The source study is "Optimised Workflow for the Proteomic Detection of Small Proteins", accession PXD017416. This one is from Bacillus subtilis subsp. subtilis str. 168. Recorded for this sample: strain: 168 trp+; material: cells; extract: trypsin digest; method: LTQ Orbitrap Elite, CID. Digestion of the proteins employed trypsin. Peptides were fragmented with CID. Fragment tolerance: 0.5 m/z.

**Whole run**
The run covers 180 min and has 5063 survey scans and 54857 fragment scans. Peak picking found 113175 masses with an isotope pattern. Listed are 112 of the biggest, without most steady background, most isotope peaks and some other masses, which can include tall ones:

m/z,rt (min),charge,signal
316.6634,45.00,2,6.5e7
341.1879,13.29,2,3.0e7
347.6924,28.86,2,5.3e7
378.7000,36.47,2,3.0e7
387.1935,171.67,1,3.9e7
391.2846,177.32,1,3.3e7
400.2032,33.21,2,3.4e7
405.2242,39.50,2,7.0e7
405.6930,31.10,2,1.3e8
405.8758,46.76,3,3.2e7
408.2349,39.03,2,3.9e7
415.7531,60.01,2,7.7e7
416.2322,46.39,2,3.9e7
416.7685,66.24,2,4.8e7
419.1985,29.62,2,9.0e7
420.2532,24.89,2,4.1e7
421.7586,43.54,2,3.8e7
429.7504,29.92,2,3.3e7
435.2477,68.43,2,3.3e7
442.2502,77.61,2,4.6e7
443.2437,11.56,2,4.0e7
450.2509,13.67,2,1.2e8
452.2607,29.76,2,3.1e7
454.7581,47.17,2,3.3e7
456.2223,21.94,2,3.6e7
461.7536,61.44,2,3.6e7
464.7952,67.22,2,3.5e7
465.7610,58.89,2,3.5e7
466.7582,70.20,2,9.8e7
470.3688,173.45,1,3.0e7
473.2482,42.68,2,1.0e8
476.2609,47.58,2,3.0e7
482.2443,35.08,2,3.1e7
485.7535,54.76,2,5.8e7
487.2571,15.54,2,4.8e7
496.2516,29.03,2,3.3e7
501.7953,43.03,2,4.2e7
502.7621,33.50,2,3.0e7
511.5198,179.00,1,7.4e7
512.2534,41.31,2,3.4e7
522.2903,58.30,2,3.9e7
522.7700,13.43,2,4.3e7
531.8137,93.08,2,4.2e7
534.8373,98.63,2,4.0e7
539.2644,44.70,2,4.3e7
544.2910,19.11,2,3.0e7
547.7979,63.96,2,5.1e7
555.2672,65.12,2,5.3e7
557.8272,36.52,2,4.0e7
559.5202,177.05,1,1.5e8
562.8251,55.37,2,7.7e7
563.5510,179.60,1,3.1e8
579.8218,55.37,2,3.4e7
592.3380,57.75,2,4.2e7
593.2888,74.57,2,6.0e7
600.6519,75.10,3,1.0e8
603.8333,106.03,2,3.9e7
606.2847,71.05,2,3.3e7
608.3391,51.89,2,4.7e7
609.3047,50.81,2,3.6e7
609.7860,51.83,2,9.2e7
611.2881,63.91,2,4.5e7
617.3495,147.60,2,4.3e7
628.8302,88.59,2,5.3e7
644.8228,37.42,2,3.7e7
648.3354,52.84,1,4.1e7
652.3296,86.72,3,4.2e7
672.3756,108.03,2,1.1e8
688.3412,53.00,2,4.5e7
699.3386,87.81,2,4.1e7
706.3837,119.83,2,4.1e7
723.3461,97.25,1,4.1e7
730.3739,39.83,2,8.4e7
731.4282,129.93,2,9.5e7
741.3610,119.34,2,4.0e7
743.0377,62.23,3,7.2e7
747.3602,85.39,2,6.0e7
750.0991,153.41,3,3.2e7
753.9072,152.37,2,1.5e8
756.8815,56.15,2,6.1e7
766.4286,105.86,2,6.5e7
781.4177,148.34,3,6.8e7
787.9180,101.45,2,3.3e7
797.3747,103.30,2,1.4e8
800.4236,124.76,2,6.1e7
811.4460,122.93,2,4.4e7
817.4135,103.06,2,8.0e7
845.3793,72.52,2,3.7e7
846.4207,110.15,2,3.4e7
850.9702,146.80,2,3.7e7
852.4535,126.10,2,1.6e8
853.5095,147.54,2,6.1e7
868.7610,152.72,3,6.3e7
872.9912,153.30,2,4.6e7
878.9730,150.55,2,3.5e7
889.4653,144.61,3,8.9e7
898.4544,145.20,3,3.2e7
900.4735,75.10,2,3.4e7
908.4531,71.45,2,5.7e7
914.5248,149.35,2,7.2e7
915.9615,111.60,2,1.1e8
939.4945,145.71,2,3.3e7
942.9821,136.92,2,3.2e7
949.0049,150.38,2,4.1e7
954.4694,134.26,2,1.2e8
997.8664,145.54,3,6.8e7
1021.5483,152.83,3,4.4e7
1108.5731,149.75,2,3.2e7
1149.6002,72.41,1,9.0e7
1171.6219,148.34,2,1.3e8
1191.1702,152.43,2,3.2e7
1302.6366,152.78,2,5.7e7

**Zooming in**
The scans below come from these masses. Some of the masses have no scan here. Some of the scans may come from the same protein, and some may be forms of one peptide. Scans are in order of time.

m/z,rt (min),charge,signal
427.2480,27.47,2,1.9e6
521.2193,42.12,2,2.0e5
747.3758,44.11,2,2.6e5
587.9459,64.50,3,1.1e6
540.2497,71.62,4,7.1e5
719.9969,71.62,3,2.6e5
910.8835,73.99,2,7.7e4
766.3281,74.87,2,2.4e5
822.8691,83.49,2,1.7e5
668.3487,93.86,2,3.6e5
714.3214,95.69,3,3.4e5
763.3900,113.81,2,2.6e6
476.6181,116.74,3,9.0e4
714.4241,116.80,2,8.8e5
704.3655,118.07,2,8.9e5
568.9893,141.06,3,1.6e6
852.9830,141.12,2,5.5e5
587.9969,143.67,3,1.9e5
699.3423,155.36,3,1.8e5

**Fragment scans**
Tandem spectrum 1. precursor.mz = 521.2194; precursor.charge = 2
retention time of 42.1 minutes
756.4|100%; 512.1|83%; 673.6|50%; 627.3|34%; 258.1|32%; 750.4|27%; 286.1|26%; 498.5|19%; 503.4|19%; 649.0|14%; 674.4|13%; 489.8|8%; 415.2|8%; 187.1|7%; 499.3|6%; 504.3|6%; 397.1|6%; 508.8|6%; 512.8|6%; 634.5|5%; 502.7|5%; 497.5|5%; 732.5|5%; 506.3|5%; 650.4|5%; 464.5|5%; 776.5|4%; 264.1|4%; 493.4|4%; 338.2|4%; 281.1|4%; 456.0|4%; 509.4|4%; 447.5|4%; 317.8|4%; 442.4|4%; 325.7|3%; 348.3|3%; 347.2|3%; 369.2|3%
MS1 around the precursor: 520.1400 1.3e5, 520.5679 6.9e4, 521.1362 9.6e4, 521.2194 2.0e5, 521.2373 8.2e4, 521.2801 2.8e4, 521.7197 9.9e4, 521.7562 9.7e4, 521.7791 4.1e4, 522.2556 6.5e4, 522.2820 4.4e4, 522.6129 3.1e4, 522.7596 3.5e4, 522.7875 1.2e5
Marked peaks:
- y2, 338.2
- y3, 498.5
- y4, 627.3
- y5, 756.4
- b2, 286.1
- b3, 415.2
- b3-H2O, 397.1
- a2, 258.1
- precursor-H2O 2+, 512.1
- y3 iso1, 499.3
Sequences that fit: {"[+57.0215]-DLEEC[+57.0215]YR": "40%", "D[+57.0215]LEEC[+57.0215]YR": "5%"}
The site of the modification is ambiguous.

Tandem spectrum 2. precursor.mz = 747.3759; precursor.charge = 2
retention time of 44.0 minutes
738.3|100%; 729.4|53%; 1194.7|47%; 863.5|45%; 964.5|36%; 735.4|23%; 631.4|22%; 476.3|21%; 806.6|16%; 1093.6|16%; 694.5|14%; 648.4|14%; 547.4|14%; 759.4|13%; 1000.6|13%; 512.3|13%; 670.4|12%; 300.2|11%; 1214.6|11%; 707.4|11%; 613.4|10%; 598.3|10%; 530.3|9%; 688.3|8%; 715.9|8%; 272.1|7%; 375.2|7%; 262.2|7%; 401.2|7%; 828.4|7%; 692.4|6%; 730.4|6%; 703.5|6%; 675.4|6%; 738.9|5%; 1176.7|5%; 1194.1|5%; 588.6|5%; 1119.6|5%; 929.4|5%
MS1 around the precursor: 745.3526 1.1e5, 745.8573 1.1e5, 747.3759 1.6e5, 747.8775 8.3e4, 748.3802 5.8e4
Marked peaks:
- y2, 262.2
- y3, 375.2
- y4, 476.3
- y5, 547.4
- y6, 648.4
- y7, 735.4
- y8, 806.6
- y9, 863.5
- y10, 964.5
- y11, 1093.6
- y12, 1194.7
- b2, 300.2
- b3, 401.2
- b4, 530.3
- b5, 631.4
- b6, 688.3
- b7, 759.4
- b11, 1119.6
- y12-H2O, 1176.7
- b4-H2O, 512.3
- b5-H2O, 613.4
- b6-H2O, 670.4
- b8-H2O, 828.4
- b9-H2O, 929.4
- b10-H2O, 1000.6
- b12-H2O, 1214.6
- a2, 272.1
- precursor-H2O 2+, 738.3
Sequences that fit: {"[+57.0215]-IETETGASTATISR": "65%", "IE[+57.0215]TETGASTATISR": "5%"}
The site of the modification is ambiguous.

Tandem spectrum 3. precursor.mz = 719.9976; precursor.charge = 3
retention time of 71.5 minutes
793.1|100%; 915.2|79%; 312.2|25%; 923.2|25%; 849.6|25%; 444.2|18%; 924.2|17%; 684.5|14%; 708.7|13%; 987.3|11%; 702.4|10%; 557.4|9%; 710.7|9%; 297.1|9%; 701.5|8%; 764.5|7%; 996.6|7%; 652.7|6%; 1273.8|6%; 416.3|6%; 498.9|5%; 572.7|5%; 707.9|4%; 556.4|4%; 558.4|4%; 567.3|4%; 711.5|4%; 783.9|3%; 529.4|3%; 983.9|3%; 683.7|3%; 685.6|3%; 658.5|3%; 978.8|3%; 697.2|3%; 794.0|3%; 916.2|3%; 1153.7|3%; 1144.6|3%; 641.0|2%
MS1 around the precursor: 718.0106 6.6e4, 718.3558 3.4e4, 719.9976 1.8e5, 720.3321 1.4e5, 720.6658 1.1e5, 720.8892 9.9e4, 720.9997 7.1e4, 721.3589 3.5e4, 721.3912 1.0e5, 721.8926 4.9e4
Marked peaks:
- y2, 312.2
- y8, 996.6
- y8 2+, 498.9
- y9 2+, 567.3
- y10 2+, 641.0
- y11 2+, 684.5
- y12 2+, 764.5
- y13 2+, 793.1
- y14 2+, 849.6
- y15 2+, 923.2
- y16 2+, 987.3
- y16 3+, 658.5
- y13-H2O 2+, 783.9
- b3-NH3, 297.1
- b4-NH3, 444.2
- b5-NH3, 557.4
- b10-H2O, 1144.6
- b16-H2O 2+, 915.2
- b5-NH3 iso1, 558.4
Sequences that fit: {"QGQFLGC[+57.0215]SFHPELTEDHR": "99%"}

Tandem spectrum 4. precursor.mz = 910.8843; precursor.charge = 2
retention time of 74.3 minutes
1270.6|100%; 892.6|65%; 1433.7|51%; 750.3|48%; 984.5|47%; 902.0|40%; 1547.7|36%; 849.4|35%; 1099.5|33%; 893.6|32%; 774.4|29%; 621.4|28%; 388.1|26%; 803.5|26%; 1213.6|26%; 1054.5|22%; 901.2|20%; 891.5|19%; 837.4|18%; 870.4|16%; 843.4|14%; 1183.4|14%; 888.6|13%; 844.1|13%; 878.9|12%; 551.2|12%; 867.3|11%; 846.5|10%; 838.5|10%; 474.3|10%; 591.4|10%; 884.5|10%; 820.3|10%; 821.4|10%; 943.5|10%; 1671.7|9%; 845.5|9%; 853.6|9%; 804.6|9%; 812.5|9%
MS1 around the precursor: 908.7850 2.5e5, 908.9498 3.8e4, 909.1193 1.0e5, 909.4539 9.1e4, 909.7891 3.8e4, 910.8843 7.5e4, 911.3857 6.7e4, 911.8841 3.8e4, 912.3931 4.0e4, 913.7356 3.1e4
Marked peaks:
- y4, 474.3
- y5, 621.4
- y6, 750.3
- y8, 984.5
- y9, 1099.5
- y10, 1213.6
- y11, 1270.6
- y12, 1433.7
- y13, 1547.7
- y13 2+, 774.4
- b3, 388.1
- b4, 551.2
- b7, 837.4
- b7-NH3, 820.3
- b8-NH3, 891.5
- b9-NH3, 1054.5
- b10-NH3, 1183.4
- precursor-H2O 2+, 902.0
- b7 iso1, 838.5
Sequences that fit: {"C[+57.0215]LNYGNDAYEM[+15.9949]ALDR": "99%"}

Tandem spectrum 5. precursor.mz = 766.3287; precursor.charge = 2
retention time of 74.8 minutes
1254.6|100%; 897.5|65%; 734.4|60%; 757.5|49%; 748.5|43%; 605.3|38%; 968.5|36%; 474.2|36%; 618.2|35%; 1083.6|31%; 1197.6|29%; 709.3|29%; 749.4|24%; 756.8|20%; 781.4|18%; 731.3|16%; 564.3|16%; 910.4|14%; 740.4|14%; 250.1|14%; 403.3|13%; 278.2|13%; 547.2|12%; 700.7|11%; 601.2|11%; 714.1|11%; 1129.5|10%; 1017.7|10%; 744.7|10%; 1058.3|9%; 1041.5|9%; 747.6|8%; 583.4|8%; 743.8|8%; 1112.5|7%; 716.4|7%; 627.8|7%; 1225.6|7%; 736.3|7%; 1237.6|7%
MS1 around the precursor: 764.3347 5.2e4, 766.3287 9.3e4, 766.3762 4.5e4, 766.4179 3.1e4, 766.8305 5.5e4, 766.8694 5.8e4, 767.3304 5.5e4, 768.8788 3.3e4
Marked peaks:
- y3, 403.3
- y4, 474.2
- y5, 605.3
- y6, 734.4
- y7, 897.5
- y8, 968.5
- y9, 1083.6
- y10, 1197.6
- y11, 1254.6
- y11 2+, 627.8
- y12 2+, 709.3
- b2, 278.2
- b5, 564.3
- b9, 1058.3
- b10, 1129.5
- y6-H2O, 716.4
- y11-NH3, 1237.6
- b5-NH3, 547.2
- b7-NH3, 781.4
- b8-NH3, 910.4
- b9-NH3, 1041.5
- b10-NH3, 1112.5
- b11-NH3, 1225.6
- a2, 250.1
- precursor-H2O 2+, 757.5
Sequences that fit: {"NYGNDAYEMALDR": "99%"}

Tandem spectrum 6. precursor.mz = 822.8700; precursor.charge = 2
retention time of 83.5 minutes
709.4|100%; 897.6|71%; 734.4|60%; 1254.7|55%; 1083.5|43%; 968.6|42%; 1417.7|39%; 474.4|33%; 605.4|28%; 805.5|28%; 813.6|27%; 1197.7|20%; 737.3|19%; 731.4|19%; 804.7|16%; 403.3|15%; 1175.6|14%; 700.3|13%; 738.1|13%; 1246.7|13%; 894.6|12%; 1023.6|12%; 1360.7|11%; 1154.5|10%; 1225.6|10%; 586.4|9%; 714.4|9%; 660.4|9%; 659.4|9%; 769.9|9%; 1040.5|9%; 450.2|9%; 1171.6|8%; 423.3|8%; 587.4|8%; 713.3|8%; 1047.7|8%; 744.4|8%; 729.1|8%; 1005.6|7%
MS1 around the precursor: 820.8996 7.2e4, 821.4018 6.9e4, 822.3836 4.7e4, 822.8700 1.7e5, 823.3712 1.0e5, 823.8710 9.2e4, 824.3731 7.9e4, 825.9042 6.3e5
Relative to scan 5, this peptide measures about 113.08 Da heavier. Recurring here: scan 5's y5, y6, y7, y8, y9, y10, y11 and y12 2+. Moved by the same mass: scan 5's b9 to 1171.6 (b10 here).
Marked peaks:
- y3, 403.3
- y4, 474.4
- y5, 605.4
- y6, 734.4
- y7, 897.6
- y8, 968.6
- y9, 1083.5
- y10, 1197.7
- y11, 1254.7
- y12, 1417.7
- y12 2+, 709.4
- b9, 1040.5
- b10, 1171.6
- b6-H2O, 659.4
- b6-NH3, 660.4
- b7-NH3, 731.4
- b9-NH3, 1023.6
- b10-NH3, 1154.5
- b11-NH3, 1225.6
Sequences that fit: {"LNYGNDAYEMALDR": "99%"}

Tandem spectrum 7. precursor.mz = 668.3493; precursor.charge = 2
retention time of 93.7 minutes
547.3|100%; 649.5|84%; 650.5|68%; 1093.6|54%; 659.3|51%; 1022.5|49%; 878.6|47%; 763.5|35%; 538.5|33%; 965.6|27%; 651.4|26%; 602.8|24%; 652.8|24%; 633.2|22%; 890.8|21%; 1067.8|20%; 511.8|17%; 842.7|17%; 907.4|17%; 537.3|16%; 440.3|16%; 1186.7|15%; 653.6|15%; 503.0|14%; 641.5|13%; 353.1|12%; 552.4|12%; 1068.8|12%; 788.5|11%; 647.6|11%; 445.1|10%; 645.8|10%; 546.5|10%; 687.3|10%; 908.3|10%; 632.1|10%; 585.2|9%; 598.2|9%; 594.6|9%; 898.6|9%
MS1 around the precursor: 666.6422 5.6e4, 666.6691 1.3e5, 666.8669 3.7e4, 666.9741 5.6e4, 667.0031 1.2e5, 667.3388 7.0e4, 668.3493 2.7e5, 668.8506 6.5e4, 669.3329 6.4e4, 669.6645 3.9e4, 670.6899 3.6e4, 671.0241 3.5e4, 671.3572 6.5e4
Marked peaks:
- y5, 552.4
- y6, 649.5
- y7, 763.5
- y8, 878.6
- y9, 965.6
- y10, 1022.5
- y10 2+, 511.8
- y11, 1093.6
- y11 2+, 547.3
- b7, 687.3
- b11 2+, 546.5
- b12 2+, 602.8
- y10-H2O 2+, 503.0
- y11-H2O 2+, 538.5
- b5-H2O, 440.3
- b12-H2O, 1186.7
- precursor-H2O 2+, 659.3
Sequences that fit: {"EIAGSDNPHLGLL": "99%"}

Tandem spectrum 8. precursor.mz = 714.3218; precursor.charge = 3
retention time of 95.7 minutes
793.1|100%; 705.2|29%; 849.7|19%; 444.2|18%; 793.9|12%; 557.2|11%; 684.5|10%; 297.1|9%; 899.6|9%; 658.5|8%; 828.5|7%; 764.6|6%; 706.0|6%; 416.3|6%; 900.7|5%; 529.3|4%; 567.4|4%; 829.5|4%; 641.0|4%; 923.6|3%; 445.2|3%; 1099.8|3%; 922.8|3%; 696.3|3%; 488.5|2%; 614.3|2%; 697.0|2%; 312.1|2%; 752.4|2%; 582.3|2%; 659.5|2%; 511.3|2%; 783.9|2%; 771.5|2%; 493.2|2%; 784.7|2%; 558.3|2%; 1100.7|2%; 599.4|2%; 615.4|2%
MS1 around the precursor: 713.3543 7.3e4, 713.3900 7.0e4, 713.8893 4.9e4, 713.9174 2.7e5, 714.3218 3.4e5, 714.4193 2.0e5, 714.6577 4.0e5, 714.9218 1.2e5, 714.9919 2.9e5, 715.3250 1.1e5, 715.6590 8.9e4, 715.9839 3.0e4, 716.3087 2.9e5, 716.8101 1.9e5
Compared with scan 3, this peptide measures about 17.03 Da lighter. Shared peaks include that scan's y9 2+, y10 2+, y11 2+, y12 2+, y13 2+, y14 2+, y15 2+ and y16 3+.
Marked peaks:
- y2, 312.1
- y7, 899.6
- y9 2+, 567.4
- y10 2+, 641.0
- y11 2+, 684.5
- y12 2+, 764.6
- y13 2+, 793.1
- y14 2+, 849.7
- y15 2+, 922.8
- y16 3+, 658.5
- b3, 297.1
- b4, 444.2
- b5, 557.2
- b6, 614.3
- y6-H2O, 752.4
- b4 iso1, 445.2
- b5 iso1, 558.3
- y7 iso1, 900.7
Sequences that fit: {"[-17.0265]-QGQFLGC[+57.0215]SFHPELTEDHR": "99%"}

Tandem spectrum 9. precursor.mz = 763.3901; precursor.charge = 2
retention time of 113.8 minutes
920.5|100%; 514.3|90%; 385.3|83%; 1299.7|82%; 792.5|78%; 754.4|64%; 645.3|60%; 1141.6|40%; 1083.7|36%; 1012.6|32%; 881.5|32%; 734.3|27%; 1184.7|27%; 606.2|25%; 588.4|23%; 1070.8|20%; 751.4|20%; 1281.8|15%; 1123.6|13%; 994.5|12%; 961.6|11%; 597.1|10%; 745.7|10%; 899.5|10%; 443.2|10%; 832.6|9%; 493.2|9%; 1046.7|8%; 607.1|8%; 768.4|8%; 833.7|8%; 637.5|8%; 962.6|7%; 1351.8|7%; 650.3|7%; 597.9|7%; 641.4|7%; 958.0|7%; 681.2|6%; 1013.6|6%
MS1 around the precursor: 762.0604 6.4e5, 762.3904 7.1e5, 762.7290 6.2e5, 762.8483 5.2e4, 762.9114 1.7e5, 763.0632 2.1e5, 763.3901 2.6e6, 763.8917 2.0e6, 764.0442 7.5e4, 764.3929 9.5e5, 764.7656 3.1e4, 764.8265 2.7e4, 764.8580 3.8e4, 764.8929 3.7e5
Marked peaks:
- y3, 385.3
- y4, 514.3
- y5, 645.3
- y6, 792.5
- y7, 920.5
- y8, 1083.7
- y9, 1184.7
- y10, 1299.7
- y10 2+, 650.3
- b4, 443.2
- b5, 606.2
- b6, 734.3
- b7, 881.5
- b8, 1012.6
- b9, 1141.6
- b11, 1351.8
- y10-H2O 2+, 641.4
- b5-H2O, 588.4
- b8-H2O, 994.5
- b9-H2O, 1123.6
- precursor-H2O 2+, 754.4
- b5 iso1, 607.1
- b8 iso1, 1013.6
Sequences that fit: {"LIDTYQFMEPLR": "99%"}

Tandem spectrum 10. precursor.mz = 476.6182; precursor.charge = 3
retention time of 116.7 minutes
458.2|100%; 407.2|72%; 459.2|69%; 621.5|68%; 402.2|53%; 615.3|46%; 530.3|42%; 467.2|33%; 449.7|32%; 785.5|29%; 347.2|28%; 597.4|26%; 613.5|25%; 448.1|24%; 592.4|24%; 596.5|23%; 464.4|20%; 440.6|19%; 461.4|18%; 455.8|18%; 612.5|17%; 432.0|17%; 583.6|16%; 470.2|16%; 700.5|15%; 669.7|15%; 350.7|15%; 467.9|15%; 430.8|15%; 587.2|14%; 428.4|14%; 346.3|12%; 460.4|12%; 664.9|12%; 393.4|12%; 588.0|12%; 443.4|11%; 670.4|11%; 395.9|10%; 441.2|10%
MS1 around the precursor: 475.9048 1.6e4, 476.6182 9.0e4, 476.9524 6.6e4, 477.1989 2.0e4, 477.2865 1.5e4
Marked peaks:
- y4, 402.2
- y5, 530.3
- y7 2+, 350.7
- y8 2+, 407.2
- y12 2+, 592.4
- b3, 346.3
- b6, 615.3
- b8, 785.5
- b8 2+, 393.4
- b9 2+, 449.7
Sequences that fit: {"MLTIGVLGLQGAVR": "99%"}

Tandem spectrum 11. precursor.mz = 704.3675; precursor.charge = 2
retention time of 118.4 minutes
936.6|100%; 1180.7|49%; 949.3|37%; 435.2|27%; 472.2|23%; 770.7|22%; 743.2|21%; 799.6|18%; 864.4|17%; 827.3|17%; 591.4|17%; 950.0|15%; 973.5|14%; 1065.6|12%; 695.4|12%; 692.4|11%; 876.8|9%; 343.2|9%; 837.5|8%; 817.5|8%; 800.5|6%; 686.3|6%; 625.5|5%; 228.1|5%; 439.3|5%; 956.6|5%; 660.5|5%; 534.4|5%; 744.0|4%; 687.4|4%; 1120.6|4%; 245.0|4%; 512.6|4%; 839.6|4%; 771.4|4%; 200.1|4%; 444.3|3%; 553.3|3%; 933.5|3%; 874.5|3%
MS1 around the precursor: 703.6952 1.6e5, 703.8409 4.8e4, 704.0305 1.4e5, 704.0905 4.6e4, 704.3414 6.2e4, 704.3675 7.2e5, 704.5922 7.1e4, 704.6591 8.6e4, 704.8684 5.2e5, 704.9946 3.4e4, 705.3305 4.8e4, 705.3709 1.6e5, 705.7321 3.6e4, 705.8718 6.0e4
Marked peaks:
- y3, 435.2
- y4, 534.4
- y5, 591.4
- y6, 692.4
- y7, 839.6
- y8, 936.6
- y9, 1065.6
- y10, 1180.7
- b2, 228.1
- b3, 343.2
- b4, 472.2
- b7, 817.5
- b8, 874.5
- b9, 973.5
- b10, 1120.6
- a2, 200.1
- a4, 444.3
- precursor-H2O 2+, 695.4
Sequences that fit: {"[+57.0215]-GLDEPFTGVFIR": "60%"}

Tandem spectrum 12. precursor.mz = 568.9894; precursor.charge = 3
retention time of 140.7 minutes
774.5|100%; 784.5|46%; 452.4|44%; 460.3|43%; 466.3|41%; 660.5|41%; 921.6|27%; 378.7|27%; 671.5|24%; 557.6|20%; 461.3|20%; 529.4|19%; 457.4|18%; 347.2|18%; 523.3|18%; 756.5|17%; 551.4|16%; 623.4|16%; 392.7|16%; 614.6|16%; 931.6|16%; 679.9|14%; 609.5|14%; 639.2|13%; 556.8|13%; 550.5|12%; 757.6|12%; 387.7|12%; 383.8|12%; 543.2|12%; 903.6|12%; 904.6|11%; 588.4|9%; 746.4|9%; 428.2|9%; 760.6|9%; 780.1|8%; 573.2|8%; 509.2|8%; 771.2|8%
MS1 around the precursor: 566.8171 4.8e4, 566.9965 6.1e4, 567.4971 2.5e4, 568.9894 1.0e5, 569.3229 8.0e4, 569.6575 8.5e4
Marked peaks:
- y3, 347.2
- y4, 460.3
- y6, 660.5
- y7, 774.5
- y7 2+, 387.7
- y8, 921.6
- y13 2+, 760.6
- b4, 428.2
- b7, 784.5
- b7 2+, 392.7
- b8, 931.6
- b8 2+, 466.3
- b9 2+, 523.3
- b11 2+, 623.4
- b12 2+, 679.9
- b14 2+, 780.1
- y8-H2O 2+, 452.4
- b7-H2O 2+, 383.8
- b8-H2O 2+, 457.4
- b11-H2O 2+, 614.6
- b14-H2O 2+, 771.2
Sequences that fit: {"GKELDQLFNSILSLK": "99%"}

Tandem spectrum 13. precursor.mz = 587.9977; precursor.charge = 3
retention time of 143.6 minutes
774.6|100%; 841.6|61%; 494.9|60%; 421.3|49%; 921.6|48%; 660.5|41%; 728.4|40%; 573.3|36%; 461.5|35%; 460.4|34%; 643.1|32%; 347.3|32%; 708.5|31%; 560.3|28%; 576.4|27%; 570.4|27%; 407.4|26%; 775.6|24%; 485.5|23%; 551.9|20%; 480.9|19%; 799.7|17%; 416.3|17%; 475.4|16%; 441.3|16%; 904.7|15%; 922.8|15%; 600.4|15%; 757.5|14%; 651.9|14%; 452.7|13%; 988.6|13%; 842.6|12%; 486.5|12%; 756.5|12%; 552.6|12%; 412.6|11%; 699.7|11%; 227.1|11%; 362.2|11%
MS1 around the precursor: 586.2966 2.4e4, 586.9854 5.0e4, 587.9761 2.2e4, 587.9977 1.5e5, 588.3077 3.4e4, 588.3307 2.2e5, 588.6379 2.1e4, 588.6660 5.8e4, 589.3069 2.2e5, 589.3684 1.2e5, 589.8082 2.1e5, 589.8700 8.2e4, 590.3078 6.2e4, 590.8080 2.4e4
Marked peaks:
- y3, 347.3
- y4, 460.4
- y6, 660.5
- y7, 774.6
- y8, 921.6
- y8 2+, 461.5
- b4, 485.5
- b5, 600.4
- b6, 728.4
- b7, 841.6
- b7 2+, 421.3
- b8, 988.6
- b8 2+, 494.9
- b9 2+, 551.9
- b11 2+, 651.9
- b12 2+, 708.5
- y7-H2O, 756.5
- y7-NH3, 757.5
- b11-H2O 2+, 643.1
- b14-H2O 2+, 799.7
- y7 iso1, 775.6
- b7 iso1, 842.6
- y8 iso1, 922.8
Sequences that fit: {"[+57.0215]-GKELDQLFNSILSLK": "35%", "GKE[+57.0215]LDQLFNSILSLK": "10%", "GK[+57.0215]ELDQLFNSILSLK": "10%", "GKELD[+57.0215]QLFNSILSLK": "5%"}
The site of the modification is ambiguous.

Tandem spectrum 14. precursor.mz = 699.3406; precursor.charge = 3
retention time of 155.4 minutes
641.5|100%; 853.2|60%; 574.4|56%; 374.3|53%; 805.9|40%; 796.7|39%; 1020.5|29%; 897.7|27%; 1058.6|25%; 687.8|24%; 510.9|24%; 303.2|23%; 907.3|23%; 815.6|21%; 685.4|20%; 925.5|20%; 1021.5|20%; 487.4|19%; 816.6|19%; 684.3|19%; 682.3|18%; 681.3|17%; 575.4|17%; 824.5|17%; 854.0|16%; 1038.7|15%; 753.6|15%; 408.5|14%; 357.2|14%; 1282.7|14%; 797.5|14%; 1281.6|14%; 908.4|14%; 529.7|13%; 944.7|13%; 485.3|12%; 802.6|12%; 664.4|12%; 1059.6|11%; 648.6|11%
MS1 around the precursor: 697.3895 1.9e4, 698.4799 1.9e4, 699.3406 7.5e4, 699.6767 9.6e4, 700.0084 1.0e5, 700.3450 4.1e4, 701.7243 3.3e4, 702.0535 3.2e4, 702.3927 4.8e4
Marked peaks:
- y3, 374.3
- y4, 487.4
- y5, 574.4
- y7, 815.6
- y7 2+, 408.5
- y8, 944.7
- y9, 1058.6
- y9 2+, 529.7
- b5, 664.4
- b6, 824.5
- b7, 925.5
- b8, 1038.7
- b10, 1281.6
- b10 2+, 641.5
- b15 2+, 897.7
- y3-NH3, 357.2
- y6-NH3, 685.4
- b8-H2O, 1020.5
- b8-H2O 2+, 510.9
- b13-H2O 2+, 796.7
- b14-H2O 2+, 853.2
- y2 or b2-H2O, 303.2
- y5 iso1, 575.4
- b8-H2O iso1, 1021.5
- y9 iso1, 1059.6
- b10 iso1, 1282.7
Sequences that fit: {"[+26.0157]-FFDDLC[+57.0215]TINEIQSLAQR": "80%"}

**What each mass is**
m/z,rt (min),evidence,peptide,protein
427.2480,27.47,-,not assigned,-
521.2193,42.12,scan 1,[+57.0215]-DLEEC[+57.0215]YR (only a guess),"yerC, if the peptide is right"
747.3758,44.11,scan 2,[+57.0215]-IETETGASTATISR (uncertain),"yerC, if the peptide is right"
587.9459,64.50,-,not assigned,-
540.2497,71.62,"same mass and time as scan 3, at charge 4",QGQFLGC[+57.0215]SFHPELTEDHR,pdxT
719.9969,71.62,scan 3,QGQFLGC[+57.0215]SFHPELTEDHR,pdxT
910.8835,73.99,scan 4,C[+57.0215]LNYGNDAYEM[+15.9949]ALDR,yerC
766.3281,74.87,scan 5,NYGNDAYEMALDR,yerC
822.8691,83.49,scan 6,LNYGNDAYEMALDR,yerC
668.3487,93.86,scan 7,EIAGSDNPHLGLL,pdxT
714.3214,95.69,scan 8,[-17.0265]-QGQFLGC[+57.0215]SFHPELTEDHR,pdxT
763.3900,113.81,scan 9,LIDTYQFMEPLR,pdxT
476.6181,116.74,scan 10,MLTIGVLGLQGAVR,pdxT
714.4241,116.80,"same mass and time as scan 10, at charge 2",MLTIGVLGLQGAVR,pdxT
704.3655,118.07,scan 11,[+57.0215]-GLDEPFTGVFIR (uncertain),"pdxT, if the peptide is right"
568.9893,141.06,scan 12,GKELDQLFNSILSLK,yerC
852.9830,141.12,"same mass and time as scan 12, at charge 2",GKELDQLFNSILSLK,yerC
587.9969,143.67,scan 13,[+57.0215]-GKELDQLFNSILSLK (only a guess),"yerC, if the peptide is right"
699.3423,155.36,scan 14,[+26.0157]-FFDDLC[+57.0215]TINEIQSLAQR (uncertain),"yerC, if the peptide is right"

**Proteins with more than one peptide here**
- Scans 3, 7, 8, 9 and 10: 4 peptides of Pyridoxal 5'-phosphate synthase subunit PdxT (pdxT, P37528). These scans cover residues 1-14, 55-66, 88-100 and 161-178 of its 196 residues. Scan 11 may belong here too.
- Scans 4, 5, 6 and 12: 4 peptides of Uncharacterized protein YerC (yerC, Q7BVT7). These scans cover residues 8-22 and 79-93 of its 104 residues. Scans 1, 2, 13 and 14 may belong here too.